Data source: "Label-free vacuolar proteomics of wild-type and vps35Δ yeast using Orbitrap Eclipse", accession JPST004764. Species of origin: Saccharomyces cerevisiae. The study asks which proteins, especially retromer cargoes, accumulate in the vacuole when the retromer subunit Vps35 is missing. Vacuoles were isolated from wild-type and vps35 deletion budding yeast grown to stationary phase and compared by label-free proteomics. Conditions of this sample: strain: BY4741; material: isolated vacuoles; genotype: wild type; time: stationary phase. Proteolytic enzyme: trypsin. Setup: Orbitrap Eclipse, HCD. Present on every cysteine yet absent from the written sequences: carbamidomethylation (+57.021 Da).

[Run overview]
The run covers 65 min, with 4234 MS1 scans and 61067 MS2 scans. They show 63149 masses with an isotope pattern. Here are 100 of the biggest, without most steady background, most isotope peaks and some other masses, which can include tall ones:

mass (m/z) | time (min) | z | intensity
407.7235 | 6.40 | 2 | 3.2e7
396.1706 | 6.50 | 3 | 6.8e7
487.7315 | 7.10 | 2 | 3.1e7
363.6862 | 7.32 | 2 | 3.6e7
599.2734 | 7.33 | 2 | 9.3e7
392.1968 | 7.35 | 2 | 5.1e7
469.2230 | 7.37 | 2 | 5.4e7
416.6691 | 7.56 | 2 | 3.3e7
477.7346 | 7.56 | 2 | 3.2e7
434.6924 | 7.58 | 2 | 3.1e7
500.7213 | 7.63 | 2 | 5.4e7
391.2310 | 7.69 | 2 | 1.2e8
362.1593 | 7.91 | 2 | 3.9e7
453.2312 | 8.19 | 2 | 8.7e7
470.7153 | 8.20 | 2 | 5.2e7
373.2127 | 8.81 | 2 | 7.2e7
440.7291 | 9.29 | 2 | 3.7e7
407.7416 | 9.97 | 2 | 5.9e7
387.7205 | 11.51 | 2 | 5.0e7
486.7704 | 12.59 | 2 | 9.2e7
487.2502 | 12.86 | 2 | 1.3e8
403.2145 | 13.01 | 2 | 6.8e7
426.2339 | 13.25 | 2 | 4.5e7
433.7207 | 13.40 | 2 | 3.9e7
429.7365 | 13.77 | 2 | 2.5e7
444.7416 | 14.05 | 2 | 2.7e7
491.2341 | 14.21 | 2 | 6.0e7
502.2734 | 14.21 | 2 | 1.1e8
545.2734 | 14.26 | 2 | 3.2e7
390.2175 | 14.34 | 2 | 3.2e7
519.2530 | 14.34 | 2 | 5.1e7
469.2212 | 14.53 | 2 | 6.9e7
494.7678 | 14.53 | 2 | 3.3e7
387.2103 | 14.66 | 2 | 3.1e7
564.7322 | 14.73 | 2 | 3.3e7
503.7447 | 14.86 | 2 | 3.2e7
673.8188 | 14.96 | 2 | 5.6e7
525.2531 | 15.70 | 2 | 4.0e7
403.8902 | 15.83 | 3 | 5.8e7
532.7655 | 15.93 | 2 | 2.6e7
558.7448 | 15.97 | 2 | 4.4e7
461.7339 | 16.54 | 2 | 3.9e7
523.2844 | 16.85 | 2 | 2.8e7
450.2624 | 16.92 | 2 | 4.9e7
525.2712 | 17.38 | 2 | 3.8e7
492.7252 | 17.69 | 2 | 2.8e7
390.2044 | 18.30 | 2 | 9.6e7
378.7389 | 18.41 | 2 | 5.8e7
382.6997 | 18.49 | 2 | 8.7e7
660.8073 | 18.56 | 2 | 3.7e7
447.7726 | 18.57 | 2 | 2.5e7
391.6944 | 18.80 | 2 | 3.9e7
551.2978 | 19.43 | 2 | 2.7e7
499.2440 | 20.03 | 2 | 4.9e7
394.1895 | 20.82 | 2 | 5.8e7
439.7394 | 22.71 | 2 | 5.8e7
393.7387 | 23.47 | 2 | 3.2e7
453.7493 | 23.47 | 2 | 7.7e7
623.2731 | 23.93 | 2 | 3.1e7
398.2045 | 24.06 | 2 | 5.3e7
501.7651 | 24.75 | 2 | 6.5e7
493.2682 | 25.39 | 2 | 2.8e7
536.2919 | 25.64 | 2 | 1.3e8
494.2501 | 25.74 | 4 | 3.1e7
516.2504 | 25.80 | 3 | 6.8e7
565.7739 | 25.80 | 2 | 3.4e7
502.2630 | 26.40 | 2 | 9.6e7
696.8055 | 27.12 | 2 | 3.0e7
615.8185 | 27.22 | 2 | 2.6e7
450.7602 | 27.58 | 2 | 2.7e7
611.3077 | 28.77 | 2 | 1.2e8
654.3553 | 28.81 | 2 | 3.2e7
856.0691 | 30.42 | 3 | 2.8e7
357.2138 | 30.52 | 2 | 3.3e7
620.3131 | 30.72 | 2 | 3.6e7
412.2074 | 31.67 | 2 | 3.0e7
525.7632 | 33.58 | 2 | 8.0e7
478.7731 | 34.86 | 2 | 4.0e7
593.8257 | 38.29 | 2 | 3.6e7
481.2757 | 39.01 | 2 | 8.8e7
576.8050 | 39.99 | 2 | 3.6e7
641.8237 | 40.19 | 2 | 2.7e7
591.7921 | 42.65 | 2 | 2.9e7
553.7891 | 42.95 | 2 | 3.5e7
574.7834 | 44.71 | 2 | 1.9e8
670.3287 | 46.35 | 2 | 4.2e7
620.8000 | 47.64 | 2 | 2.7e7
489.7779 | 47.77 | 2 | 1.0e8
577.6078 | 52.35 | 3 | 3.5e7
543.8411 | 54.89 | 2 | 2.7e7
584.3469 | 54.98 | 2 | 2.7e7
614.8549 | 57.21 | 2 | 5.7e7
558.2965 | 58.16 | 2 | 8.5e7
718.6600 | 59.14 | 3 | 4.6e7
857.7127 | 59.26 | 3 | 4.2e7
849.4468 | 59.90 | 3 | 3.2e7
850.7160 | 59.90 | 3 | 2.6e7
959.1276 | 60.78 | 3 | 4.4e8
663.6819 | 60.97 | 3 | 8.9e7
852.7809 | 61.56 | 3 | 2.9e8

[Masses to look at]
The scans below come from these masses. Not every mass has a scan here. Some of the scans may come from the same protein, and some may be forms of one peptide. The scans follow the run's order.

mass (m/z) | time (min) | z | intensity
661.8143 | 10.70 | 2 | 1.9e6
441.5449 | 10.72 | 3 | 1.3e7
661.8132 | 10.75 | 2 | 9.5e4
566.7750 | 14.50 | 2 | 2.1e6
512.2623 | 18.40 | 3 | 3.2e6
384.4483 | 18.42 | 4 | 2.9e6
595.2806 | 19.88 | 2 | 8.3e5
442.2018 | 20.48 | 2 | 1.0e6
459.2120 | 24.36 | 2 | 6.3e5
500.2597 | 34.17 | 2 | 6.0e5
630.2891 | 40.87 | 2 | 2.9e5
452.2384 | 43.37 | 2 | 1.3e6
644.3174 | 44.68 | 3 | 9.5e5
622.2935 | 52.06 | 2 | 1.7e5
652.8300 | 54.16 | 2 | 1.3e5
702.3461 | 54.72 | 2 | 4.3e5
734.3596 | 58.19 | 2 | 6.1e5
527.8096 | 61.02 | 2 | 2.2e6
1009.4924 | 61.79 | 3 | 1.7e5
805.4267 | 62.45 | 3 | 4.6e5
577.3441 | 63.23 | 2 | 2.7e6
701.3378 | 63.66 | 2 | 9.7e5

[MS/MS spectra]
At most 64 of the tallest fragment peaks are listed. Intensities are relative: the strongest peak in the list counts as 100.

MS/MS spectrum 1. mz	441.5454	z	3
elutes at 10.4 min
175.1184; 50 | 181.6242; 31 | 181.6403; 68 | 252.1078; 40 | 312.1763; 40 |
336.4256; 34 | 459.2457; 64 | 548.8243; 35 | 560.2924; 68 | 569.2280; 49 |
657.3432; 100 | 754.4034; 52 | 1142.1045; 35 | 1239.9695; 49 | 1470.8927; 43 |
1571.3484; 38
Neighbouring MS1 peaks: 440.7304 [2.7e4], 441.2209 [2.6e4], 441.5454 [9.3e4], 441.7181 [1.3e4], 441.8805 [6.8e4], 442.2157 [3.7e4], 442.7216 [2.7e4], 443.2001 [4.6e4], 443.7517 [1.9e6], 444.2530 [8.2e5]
Ion assignments:
ion	m/z
y1	175.1184
y2	312.1763
y3	459.2457
y4	560.2924
y5	657.3432
y6	754.4034
b5	569.2280
internal NH	252.1078
Candidate: DTNHTPPTFHR [99%]
Source protein: V-type proton ATPase subunit a, vacuolar isoform (VPH1, P32563)

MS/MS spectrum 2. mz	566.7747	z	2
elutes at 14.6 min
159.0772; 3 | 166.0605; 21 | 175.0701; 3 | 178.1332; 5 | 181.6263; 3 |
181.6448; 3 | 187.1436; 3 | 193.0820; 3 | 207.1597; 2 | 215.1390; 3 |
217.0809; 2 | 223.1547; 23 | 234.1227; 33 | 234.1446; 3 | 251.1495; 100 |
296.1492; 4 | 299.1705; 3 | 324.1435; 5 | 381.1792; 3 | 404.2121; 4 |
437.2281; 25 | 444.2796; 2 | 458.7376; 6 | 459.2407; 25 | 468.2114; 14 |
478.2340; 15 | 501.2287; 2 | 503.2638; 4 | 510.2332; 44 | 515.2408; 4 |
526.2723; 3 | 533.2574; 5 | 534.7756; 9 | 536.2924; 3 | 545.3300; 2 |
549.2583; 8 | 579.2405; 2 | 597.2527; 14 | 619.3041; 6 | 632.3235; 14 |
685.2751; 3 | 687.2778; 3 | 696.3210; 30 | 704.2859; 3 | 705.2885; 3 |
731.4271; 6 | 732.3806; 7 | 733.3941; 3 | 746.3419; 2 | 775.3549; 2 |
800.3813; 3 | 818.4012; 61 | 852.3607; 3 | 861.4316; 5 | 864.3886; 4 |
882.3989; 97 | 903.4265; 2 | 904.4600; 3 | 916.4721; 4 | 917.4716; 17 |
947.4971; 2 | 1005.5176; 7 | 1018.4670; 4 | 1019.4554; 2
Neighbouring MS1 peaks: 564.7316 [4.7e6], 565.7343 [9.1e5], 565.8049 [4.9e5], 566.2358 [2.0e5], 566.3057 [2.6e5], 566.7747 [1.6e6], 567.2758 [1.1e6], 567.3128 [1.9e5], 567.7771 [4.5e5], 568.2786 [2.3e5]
Ion assignments:
ion	m/z
y2	234.1446
y3	381.1792
y4	468.2114
y5	597.2527
y6	696.3210
y7	882.3989
y8	1019.4554
y8 2+	510.2332
b2	251.1495
b3	437.2281
b4	536.2924
y4-CH4SO	404.2121
y5-CH4SO	533.2574
y5-H2O	579.2405
y6-CH4SO	632.3235
y7-CH4SO	818.4012
y7-H2O	864.3886
y8-CH4SO 2+	478.2340
y8-H2O 2+	501.2287
a2	223.1547
prec-CH4SO 2+	534.7756
internal ES	217.0809
internal HW-CO	296.1492
internal HW	324.1435
Candidate: LHWVESM[+15.9949]SK [99%]
Source protein: V-type proton ATPase subunit a, vacuolar isoform (VPH1, P32563)
Likely interfering peptide: DASESVTPVTK (2+), giving y4 444.2796, y5 545.3300, y7 731.4271, y9 947.4971

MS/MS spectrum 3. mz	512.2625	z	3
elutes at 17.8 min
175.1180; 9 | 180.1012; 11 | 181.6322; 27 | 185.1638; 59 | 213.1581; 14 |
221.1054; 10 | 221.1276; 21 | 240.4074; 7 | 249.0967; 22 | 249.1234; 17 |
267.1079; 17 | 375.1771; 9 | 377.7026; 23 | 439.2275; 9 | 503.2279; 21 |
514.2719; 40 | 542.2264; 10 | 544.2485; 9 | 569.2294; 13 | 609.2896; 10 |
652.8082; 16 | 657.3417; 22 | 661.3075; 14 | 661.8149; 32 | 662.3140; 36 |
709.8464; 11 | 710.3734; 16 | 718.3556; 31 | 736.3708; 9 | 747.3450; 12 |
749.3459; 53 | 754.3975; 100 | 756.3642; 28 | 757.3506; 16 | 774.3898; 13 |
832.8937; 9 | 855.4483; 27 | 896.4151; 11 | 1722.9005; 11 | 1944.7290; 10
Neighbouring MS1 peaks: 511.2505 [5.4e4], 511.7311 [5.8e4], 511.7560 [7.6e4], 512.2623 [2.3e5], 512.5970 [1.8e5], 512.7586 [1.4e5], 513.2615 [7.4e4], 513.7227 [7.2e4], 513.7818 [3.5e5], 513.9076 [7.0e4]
Relative to scan 1, this peptide measures about 212.15 Da heavier. Recurring here: scan 1's y1, y5 and y6.
Ion assignments:
ion	m/z
y1	175.1180
y5	657.3417
y6	754.3975
y6 2+	377.7026
y7	855.4483
y11 2+	661.8149
y12 2+	718.3556
b2	213.1581
y11-H2O 2+	652.8082
y12-NH3 2+	709.8464
b6-H2O	662.3140
a2	185.1638
internal TF-CO	221.1276
internal TF	249.1234
Candidate: VLDTNHTPPTFHR [99%]
Source protein: V-type proton ATPase subunit a, vacuolar isoform (VPH1, P32563)

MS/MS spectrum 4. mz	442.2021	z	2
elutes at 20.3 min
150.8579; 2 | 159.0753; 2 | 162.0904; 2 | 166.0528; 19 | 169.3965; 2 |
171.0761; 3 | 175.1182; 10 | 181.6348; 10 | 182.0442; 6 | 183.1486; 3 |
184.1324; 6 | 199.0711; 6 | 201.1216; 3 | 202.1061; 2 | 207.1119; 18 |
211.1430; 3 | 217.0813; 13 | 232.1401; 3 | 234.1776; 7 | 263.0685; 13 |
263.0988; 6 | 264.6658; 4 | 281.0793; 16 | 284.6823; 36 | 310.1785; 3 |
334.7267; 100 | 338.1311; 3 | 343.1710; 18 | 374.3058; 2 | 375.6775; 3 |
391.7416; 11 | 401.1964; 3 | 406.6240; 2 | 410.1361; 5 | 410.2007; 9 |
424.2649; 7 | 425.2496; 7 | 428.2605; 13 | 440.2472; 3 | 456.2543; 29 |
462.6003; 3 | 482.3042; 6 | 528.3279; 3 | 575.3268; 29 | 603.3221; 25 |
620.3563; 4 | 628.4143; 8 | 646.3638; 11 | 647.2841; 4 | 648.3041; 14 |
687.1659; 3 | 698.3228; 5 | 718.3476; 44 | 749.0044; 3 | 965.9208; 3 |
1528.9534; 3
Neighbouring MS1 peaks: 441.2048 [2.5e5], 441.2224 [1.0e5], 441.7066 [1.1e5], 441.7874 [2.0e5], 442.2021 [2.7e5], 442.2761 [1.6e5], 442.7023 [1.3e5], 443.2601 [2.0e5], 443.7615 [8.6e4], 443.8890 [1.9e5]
Ion assignments:
ion	m/z
y1	166.0528
y2	281.0793
b3	343.1710
b4	456.2543
b5	603.3221
b6	718.3476
y2-CH4SO	217.0813
y2-H2O	263.0685
y3-H2O	410.1361
a4	428.2605
a5	575.3268
prec-CH4SO 2+	410.2007
Candidate: RGEIFDM[+15.9949] [98%]
Source protein: V-type proton ATPase subunit a, vacuolar isoform (VPH1, P32563)

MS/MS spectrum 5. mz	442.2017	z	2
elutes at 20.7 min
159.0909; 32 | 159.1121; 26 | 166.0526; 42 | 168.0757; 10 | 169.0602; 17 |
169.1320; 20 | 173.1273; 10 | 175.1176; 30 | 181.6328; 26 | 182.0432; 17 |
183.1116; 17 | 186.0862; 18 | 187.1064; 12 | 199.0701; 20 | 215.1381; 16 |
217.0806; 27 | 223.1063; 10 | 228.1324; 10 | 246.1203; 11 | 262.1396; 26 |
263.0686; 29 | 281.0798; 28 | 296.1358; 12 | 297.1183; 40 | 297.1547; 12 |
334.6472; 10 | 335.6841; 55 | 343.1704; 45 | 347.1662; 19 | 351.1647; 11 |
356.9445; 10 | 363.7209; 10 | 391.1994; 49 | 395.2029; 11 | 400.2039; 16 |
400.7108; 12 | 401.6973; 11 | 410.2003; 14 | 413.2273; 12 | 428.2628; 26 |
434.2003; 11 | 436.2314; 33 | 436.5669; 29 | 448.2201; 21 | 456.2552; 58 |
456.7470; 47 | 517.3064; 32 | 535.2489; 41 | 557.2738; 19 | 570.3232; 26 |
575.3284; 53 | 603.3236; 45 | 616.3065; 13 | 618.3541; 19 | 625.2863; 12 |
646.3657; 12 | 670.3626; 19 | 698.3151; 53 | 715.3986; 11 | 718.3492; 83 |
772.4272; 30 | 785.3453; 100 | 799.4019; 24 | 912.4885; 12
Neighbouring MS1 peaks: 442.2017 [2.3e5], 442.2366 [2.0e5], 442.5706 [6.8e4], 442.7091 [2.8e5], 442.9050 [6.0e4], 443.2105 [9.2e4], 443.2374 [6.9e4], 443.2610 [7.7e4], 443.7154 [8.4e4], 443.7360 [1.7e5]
The same precursor as scan 4 and at about the same time. Recurring here: scan 4's b3, b4, b5, b6, y1 and y2.
Ion assignments:
ion	m/z
y1	166.0526
y2	281.0798
b3	343.1704
b4	456.2552
b5	603.3236
b6	718.3492
y2-CH4SO	217.0806
y2-H2O	263.0686
b6-NH3 2+	351.1647
a4	428.2628
a5	575.3284
prec-CH4SO 2+	410.2003
Candidate: RGEIFDM[+15.9949] [95%]
Source protein: V-type proton ATPase subunit a, vacuolar isoform (VPH1, P32563)

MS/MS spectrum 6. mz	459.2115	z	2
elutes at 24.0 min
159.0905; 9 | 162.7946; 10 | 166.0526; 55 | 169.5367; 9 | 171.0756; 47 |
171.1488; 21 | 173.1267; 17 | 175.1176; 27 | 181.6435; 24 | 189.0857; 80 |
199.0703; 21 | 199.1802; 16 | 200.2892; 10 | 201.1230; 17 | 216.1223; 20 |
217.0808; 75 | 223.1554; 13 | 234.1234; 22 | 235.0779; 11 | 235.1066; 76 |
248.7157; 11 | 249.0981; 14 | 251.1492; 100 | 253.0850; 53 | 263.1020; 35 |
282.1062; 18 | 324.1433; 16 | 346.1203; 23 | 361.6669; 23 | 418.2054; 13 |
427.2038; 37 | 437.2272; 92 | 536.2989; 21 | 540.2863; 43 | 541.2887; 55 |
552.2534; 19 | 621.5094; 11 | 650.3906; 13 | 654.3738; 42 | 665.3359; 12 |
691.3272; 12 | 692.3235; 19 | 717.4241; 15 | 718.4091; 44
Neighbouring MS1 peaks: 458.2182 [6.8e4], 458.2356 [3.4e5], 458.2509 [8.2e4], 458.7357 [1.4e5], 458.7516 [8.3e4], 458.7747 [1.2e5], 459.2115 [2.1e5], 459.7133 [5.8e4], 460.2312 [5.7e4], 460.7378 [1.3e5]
Relative to scan 2, this peptide measures about 215.13 Da lighter. Shared peaks include scan 2's b2, b3 and b4. Moved by the same mass: that scan's y3 to 166.0526 (y1 here), y4 to 253.0850 (y2 here).
Ion assignments:
ion	m/z
y1	166.0526
y2	253.0850
b2	251.1492
b3	437.2272
b4	536.2989
b5	665.3359
y2-CH4SO	189.0857
y2-H2O	235.0779
a2	223.1554
internal HWVE	552.2534
Imm-W	159.0905
Candidate: LHWVESM[+15.9949] [99%]
Source protein: V-type proton ATPase subunit a, vacuolar isoform (VPH1, P32563)

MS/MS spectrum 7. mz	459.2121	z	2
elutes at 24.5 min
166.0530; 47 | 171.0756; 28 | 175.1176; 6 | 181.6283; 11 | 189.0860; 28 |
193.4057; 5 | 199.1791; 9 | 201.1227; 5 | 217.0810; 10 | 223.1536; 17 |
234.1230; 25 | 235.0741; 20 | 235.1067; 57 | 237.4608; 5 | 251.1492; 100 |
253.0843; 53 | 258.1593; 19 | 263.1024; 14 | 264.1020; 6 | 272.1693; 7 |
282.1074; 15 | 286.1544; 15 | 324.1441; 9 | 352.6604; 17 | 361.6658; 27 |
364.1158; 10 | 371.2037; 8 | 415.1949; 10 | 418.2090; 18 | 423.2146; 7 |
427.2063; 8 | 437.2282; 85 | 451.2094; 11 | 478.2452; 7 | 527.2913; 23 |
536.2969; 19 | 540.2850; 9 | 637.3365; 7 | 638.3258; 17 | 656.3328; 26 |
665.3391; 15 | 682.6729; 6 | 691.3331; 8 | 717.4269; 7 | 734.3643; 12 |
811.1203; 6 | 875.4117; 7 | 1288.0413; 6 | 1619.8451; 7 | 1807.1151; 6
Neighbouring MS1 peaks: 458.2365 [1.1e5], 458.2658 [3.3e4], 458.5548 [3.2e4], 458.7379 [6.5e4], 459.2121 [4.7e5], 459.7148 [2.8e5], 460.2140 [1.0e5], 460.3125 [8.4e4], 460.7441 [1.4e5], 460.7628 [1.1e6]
The same precursor as scan 6 and at about the same time. Shared peaks include scan 6's b2, b3, b4, b5, y1 and y2.
Ion assignments:
ion	m/z
y1	166.0530
y2	253.0843
b2	251.1492
b3	437.2282
b4	536.2969
b5	665.3391
y2-CH4SO	189.0860
y2-H2O	235.0741
y3-H2O	364.1158
b6-H2O	734.3643
a2	223.1536
internal ES	217.0810
internal WV-CO	258.1593
internal WV	286.1544
internal HW	324.1441
internal WVE	415.1949
internal HWV	423.2146
Candidate: LHWVESM[+15.9949] [99%]
Source protein: V-type proton ATPase subunit a, vacuolar isoform (VPH1, P32563)

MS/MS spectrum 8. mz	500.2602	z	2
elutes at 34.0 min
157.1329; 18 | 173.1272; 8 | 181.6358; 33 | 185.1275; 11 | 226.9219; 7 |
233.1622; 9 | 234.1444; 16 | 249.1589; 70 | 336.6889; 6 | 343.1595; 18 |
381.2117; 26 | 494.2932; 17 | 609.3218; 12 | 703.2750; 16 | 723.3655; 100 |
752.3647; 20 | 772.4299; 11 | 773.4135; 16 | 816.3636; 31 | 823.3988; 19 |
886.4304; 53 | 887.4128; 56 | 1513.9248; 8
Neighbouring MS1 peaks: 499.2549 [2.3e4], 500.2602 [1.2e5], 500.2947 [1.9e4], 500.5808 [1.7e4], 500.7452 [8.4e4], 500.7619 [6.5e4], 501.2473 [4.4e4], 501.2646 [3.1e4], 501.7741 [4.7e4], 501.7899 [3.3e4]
Ion assignments:
ion	m/z
y2	234.1444
y3	381.2117
y4	494.2932
y5	609.3218
y6	723.3655
y7	886.4304
a2	249.1589
internal NDI	343.1595
Candidate: LYNDIFSK [99%]
Source protein: V-type proton ATPase subunit a, vacuolar isoform (VPH1, P32563) (or a close relative)

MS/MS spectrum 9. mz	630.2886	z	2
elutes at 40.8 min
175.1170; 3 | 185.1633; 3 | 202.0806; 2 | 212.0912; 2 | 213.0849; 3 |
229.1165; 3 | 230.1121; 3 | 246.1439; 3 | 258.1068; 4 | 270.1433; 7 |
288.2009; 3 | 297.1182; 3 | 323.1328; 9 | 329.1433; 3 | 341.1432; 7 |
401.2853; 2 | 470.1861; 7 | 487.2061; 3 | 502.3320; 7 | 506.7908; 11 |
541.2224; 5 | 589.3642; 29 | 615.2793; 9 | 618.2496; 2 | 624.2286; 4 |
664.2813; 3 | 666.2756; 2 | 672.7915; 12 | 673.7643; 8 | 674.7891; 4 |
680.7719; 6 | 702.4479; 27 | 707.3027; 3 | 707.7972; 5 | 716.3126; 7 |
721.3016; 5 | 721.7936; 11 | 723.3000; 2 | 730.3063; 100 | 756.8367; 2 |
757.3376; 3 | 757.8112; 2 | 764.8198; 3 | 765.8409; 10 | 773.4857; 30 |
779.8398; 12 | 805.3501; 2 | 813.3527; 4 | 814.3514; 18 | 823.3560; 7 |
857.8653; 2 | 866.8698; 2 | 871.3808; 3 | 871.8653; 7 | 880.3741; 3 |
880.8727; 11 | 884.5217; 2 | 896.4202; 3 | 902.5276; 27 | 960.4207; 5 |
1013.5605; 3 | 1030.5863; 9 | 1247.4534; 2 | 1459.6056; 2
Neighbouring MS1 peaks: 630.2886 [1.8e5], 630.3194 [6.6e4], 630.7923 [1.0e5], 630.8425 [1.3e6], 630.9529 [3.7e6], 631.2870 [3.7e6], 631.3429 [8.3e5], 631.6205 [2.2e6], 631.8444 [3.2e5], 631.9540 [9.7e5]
Ion assignments:
ion	m/z
y1	175.1170
y7	813.3527
y8	960.4207
y8-CH4SO	896.4202
Candidate: GEIFDM[+15.9949]AFTGR [90%]
Source protein: V-type proton ATPase subunit a, vacuolar isoform (VPH1, P32563)

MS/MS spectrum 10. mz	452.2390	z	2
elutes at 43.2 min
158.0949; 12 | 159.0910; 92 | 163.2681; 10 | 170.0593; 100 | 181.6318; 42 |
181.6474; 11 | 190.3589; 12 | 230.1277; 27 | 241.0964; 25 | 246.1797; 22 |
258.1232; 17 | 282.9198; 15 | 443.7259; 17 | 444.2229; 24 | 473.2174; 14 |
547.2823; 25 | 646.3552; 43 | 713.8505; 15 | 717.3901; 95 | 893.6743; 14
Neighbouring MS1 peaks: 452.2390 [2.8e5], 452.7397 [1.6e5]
Ion assignments:
ion	m/z
y2	246.1797
y4	547.2823
y5	646.3552
y6	717.3901
b2	258.1232
a2	230.1277
prec-NH3 2+	443.7259
Imm-W	159.0910
Candidate: WAVDWVK [99%]
Source protein: V-type proton ATPase subunit a, vacuolar isoform (VPH1, P32563)

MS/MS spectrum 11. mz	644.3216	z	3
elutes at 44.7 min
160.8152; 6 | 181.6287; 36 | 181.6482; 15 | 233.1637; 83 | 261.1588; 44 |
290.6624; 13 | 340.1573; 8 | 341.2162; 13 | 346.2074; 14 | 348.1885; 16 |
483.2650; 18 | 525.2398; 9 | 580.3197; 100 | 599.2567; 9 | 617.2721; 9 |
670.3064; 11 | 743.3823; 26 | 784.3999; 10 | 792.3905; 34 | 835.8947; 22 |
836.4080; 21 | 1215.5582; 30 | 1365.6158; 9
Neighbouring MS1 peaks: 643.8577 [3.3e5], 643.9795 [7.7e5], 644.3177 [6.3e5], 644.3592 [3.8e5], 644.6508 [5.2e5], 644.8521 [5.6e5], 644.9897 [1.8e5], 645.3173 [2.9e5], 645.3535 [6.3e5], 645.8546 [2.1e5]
Ion assignments:
ion	m/z
y3	346.2074
y4	483.2650
y5	580.3197
y5 2+	290.6624
y6	743.3823
y10	1215.5582
y14 2+	792.3905
y15 2+	835.8947
b2	261.1588
b3	348.1885
a2	233.1637
Candidate: FLSPGTIDDELYPHQAK [90%]
Source protein: V-type proton ATPase subunit a, vacuolar isoform (VPH1, P32563)

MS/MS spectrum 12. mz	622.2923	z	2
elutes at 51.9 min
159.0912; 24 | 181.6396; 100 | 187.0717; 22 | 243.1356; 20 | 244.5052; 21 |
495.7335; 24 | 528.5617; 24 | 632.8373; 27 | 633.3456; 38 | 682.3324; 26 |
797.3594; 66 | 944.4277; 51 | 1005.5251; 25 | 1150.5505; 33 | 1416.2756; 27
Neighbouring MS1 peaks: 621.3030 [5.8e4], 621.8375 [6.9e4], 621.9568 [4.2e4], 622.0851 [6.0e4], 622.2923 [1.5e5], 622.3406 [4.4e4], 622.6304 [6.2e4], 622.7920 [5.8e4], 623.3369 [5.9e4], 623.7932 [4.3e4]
Ion assignments:
ion	m/z
y6	682.3324
y7	797.3594
y8	944.4277
b2	187.0717
Candidate: GEIFDMAFTGR [90%]
Source protein: V-type proton ATPase subunit a, vacuolar isoform (VPH1, P32563)

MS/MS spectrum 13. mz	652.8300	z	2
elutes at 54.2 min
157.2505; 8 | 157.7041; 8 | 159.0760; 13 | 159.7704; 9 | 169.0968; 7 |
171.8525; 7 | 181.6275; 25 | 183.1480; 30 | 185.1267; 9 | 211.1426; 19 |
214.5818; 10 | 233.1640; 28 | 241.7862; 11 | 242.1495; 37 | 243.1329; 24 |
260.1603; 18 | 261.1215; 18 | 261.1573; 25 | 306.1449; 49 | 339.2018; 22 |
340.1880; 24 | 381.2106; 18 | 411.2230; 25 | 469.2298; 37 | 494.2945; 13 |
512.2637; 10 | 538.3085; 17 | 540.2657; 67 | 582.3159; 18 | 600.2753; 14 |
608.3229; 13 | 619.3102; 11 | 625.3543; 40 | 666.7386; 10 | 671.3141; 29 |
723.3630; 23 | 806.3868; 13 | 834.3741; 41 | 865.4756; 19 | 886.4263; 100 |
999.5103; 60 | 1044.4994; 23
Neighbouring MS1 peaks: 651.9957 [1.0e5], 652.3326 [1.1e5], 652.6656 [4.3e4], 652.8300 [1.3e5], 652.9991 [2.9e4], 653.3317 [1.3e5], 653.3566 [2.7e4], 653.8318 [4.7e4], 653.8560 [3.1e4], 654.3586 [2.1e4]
Compared with scan 8, this peptide measures about 305.14 Da heavier. The peaks in common include scan 8's y3, y4, y6 and y7.
Ion assignments:
ion	m/z
y3	381.2106
y4	494.2945
y6	723.3630
y7	886.4263
y8	999.5103
b2	159.0760
b3	306.1449
Candidate: TGFLYNDIFSK [99%]
Source protein: V-type proton ATPase subunit a, vacuolar isoform (VPH1, P32563)

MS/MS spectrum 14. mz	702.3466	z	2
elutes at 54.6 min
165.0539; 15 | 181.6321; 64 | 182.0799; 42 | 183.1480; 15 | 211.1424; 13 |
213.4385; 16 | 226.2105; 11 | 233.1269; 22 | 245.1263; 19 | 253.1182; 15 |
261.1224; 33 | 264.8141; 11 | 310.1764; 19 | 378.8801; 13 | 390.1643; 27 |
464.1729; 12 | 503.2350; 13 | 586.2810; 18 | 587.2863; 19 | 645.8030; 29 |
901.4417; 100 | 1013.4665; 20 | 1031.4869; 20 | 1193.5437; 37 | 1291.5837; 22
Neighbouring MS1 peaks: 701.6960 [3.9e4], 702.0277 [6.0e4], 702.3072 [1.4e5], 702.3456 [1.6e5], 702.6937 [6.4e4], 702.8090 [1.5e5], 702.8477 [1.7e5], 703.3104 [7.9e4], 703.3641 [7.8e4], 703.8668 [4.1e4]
Ion assignments:
ion	m/z
y2	310.1764
y4	586.2810
y7	901.4417
y9	1193.5437
y10 2+	645.8030
b2	211.1424
y8-NH3	1013.4665
a2	183.1480
internal PY-CO	233.1269
internal PF	245.1263
internal PY	261.1224
internal PYE	390.1643
Candidate: LPYEPFAFEYK [99%]
Source protein: V-type proton ATPase subunit a, vacuolar isoform (VPH1, P32563)

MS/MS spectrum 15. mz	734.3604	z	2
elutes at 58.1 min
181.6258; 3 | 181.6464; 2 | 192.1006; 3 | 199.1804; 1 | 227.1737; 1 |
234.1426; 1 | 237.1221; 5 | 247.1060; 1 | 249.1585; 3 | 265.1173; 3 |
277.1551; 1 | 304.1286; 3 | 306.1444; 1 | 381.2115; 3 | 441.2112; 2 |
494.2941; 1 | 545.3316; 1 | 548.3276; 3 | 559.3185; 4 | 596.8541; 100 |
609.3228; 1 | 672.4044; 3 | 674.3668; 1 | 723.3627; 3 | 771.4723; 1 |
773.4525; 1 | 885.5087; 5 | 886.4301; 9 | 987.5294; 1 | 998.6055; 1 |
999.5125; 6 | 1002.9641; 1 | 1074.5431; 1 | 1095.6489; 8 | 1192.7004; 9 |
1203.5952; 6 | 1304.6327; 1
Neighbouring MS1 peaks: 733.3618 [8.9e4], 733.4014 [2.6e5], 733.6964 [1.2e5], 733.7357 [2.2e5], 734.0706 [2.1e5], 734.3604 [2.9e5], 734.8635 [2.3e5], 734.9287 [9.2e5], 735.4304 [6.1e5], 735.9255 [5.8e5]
Compared with scan 13, this peptide measures about 163.06 Da heavier. Recurring here: scan 13's y3, y4, y6, y7 and y8.
Ion assignments:
ion	m/z
y2	234.1426
y3	381.2115
y4	494.2941
y5	609.3228
y6	723.3627
y7	886.4301
y8	999.5125
y10	1203.5952
y11	1304.6327
b2	265.1173
b2-H2O	247.1060
b3-H2O	304.1286
a2	237.1221
internal TGF	306.1444
Candidate: YTGFLYNDIFSK [99%]
Source protein: V-type proton ATPase subunit a, vacuolar isoform (VPH1, P32563)

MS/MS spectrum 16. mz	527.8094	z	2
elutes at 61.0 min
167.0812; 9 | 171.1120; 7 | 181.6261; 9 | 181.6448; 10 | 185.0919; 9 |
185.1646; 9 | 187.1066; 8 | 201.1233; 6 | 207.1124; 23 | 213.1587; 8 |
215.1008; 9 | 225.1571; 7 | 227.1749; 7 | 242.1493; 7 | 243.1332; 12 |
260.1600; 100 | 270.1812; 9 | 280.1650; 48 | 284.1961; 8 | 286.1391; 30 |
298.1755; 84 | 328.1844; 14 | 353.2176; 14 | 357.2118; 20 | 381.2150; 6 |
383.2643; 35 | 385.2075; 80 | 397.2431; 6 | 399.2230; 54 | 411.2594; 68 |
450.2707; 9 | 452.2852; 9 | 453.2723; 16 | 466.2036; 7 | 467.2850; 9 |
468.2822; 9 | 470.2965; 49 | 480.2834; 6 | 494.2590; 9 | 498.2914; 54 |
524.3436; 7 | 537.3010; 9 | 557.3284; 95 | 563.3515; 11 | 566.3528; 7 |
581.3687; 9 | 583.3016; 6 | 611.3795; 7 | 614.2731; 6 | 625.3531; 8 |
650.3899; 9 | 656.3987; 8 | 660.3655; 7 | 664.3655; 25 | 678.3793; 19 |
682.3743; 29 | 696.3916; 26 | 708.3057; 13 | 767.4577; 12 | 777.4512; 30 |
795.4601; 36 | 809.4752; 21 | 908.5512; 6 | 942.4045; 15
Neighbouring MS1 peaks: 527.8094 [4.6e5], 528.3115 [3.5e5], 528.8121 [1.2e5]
Ion assignments:
ion	m/z
y2	260.1600
y5	557.3284
y6	656.3987
b2	171.1120
b3	284.1961
b4	399.2230
b5	498.2914
b7	682.3743
b8	795.4601
b9	908.5512
y2-H2O	242.1493
y2-NH3	243.1332
b4-H2O	381.2150
b5-H2O	480.2834
b7-H2O	664.3655
b8-H2O	777.4512
a5	470.2965
internal PSI-H2O	280.1650
internal GID	286.1391
internal PSI	298.1755
internal IDV	328.1844
internal GIDV	385.2075
internal VPSI	397.2431
internal PSII	411.2594
Candidate: LGIDVPSIIQ [99%]
Source protein: V-type proton ATPase subunit a, vacuolar isoform (VPH1, P32563)

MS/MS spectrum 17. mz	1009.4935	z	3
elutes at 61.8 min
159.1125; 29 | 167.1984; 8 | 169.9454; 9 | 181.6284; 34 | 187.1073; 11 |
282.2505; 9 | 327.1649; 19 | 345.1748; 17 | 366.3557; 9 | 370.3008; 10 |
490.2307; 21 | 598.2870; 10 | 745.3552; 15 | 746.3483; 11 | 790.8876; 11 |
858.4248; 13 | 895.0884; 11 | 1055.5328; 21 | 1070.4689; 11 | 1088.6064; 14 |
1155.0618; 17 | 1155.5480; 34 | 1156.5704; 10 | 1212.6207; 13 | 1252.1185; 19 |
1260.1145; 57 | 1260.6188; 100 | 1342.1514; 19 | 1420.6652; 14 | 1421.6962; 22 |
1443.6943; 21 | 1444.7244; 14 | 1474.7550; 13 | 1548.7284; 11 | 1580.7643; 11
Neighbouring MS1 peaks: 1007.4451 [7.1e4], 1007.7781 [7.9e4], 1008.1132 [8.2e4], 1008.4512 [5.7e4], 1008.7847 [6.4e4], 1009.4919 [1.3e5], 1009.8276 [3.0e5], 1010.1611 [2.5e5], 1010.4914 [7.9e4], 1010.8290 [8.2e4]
Ion assignments:
ion	m/z
y5	598.2870
y6	745.3552
y7	858.4248
y13	1443.6943
y14	1580.7643
y14 2+	790.8876
y20 2+	1155.0618
y22 2+	1260.1145
y25 2+	1420.6652
b2	187.1073
b4	345.1748
b12	1260.6188
b4-H2O	327.1649
b5-H2O	490.2307
a2	159.1125
Candidate: SVGTYPIGLDWAWHGTENALLFSNSYK [90%]
Source protein: V-type proton ATPase subunit a, vacuolar isoform (VPH1, P32563)

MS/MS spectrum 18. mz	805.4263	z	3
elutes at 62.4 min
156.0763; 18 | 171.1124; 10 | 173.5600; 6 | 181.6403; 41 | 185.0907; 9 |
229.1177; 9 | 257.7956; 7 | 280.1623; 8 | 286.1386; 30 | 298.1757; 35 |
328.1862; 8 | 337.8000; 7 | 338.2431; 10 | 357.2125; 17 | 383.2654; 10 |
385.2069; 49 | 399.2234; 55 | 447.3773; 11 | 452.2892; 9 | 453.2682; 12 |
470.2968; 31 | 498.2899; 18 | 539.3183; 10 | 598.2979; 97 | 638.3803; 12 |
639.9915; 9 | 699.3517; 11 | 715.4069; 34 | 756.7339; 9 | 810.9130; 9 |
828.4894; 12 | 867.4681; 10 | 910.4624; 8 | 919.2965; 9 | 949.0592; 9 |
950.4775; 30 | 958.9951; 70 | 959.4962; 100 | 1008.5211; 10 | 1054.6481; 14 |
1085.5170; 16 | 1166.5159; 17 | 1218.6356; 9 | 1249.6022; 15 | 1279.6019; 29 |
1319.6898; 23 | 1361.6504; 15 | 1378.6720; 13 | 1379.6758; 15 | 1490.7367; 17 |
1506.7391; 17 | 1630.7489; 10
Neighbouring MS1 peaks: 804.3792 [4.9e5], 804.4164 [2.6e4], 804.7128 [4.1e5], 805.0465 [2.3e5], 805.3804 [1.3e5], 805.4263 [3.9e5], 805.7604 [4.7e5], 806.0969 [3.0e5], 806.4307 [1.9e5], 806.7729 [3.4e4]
Relative to scan 16, the neutral mass is about 1359.65 Da heavier. Recurring here: that scan's b2, b4 and b5.
Ion assignments:
ion	m/z
y1	156.0763
y5	598.2979
y6	699.3517
y10	1166.5159
y11	1279.6019
y12	1378.6720
y13	1506.7391
y16 2+	910.4624
y17 2+	958.9951
y18 2+	1008.5211
b2	171.1124
b4	399.2234
b5	498.2899
y12-NH3	1361.6504
y17-NH3 2+	950.4775
a5	470.2968
internal PSI-H2O	280.1623
internal GID	286.1386
internal PSI	298.1757
internal IDV	328.1862
internal GIDV	385.2069
internal PSIIQ	539.3183
y17 2+ 13C	959.4962
y12 13C	1379.6758
Candidate: LGIDVPSIIQVLDTNHTPPTFH [98%]
Source protein: V-type proton ATPase subunit a, vacuolar isoform (VPH1, P32563)

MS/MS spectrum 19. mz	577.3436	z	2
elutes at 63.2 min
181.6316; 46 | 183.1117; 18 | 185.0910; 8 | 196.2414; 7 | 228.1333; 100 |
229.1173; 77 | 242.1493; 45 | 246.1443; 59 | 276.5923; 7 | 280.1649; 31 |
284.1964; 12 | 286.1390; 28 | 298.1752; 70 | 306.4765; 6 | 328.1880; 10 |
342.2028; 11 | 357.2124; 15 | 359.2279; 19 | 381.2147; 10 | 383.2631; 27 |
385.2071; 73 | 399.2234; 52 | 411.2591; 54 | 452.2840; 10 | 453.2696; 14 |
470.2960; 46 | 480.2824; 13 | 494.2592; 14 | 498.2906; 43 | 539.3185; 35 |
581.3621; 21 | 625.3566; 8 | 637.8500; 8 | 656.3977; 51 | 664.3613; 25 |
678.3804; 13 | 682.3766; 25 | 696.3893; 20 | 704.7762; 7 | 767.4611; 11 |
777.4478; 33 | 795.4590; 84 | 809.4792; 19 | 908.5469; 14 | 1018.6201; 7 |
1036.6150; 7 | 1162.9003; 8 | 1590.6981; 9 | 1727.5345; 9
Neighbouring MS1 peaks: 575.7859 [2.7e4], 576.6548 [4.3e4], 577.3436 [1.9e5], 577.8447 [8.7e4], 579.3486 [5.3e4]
Compared with scan 16, the neutral mass is about 99.07 Da heavier. The peaks in common include that scan's b3, b4, b5, b7, b8 and b9. Moved by the same mass: that scan's y2 to 359.2279 (y3 here), y5 to 656.3977 (y6 here).
Ion assignments:
ion	m/z
y2	246.1443
y3	359.2279
y6	656.3977
b3	284.1964
b4	399.2234
b5	498.2906
b7	682.3766
b8	795.4590
b9	908.5469
y2-H2O	228.1333
y2-NH3	229.1173
y3-NH3	342.2028
b4-H2O	381.2147
b5-H2O	480.2824
b7-H2O	664.3613
b8-H2O	777.4478
a5	470.2960
a8	767.4611
internal PSI-H2O	280.1649
internal GID	286.1390
internal PSI	298.1752
internal IDV	328.1880
internal GIDV	385.2071
internal PSII	411.2591
internal PSIIQ	539.3185
Candidate: LGIDVPSIIQV [99%]
Source protein: V-type proton ATPase subunit a, vacuolar isoform (VPH1, P32563)

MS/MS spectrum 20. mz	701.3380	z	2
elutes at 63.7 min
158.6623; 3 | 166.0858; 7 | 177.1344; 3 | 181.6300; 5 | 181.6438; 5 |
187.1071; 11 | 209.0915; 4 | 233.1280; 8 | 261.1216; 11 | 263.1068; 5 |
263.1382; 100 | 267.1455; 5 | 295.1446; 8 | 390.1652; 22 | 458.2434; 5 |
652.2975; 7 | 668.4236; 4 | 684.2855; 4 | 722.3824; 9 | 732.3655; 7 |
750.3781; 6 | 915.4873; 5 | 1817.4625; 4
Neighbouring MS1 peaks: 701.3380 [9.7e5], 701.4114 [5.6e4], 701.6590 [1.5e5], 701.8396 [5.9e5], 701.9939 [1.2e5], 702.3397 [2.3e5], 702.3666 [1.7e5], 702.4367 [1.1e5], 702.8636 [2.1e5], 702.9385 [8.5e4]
Ion assignments:
ion	m/z
y1	166.0858
y2	263.1382
y5	652.2975
b2	295.1446
b7	750.3781
b7-H2O	732.3655
a2	267.1455
a7	722.3824
internal PY-CO	233.1280
internal PY	261.1216
internal PYE	390.1652
Candidate: FFVGEGLPYEPF [85%]
Source protein: V-type proton ATPase subunit a, vacuolar isoform (VPH1, P32563)

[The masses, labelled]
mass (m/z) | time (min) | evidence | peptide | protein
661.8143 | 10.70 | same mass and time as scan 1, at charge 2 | DTNHTPPTFHR | VPH1
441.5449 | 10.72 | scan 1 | DTNHTPPTFHR | VPH1
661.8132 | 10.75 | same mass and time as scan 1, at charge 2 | DTNHTPPTFHR | VPH1
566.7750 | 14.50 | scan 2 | LHWVESM[+15.9949]SK | VPH1
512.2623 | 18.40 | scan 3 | VLDTNHTPPTFHR | VPH1
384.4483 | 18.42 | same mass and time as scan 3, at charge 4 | VLDTNHTPPTFHR | VPH1
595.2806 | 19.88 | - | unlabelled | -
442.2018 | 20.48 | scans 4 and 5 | RGEIFDM[+15.9949] | VPH1
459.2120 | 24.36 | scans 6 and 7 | LHWVESM[+15.9949] | VPH1
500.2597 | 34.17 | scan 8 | LYNDIFSK | VPH1 (or a close relative)
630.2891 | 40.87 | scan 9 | GEIFDM[+15.9949]AFTGR | VPH1
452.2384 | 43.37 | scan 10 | WAVDWVK | VPH1
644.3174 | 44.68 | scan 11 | FLSPGTIDDELYPHQAK | VPH1
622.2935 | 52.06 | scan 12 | GEIFDMAFTGR | VPH1
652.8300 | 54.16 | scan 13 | TGFLYNDIFSK | VPH1
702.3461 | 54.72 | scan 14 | LPYEPFAFEYK | VPH1
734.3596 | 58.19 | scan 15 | YTGFLYNDIFSK | VPH1
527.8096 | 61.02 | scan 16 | LGIDVPSIIQ | VPH1
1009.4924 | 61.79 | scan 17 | SVGTYPIGLDWAWHGTENALLFSNSYK | VPH1
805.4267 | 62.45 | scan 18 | LGIDVPSIIQVLDTNHTPPTFH | VPH1
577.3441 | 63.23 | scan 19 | LGIDVPSIIQV | VPH1
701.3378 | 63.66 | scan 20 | FFVGEGLPYEPF | VPH1

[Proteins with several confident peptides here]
- Scans 1, 2, 3, 4, 5, 6, 7, 8, 9, 10, 11, 12, 13, 14, 15, 16, 17, 18, 19 and 20: 17 peptides of V-type proton ATPase subunit a, vacuolar isoform (VPH1, P32563). These scans cover residues 360-382, 451-462, 474-485, 510-536, 594-600, 616-632 and 800-825 of its 840 residues. 1 of the peptides could also come from a close relative.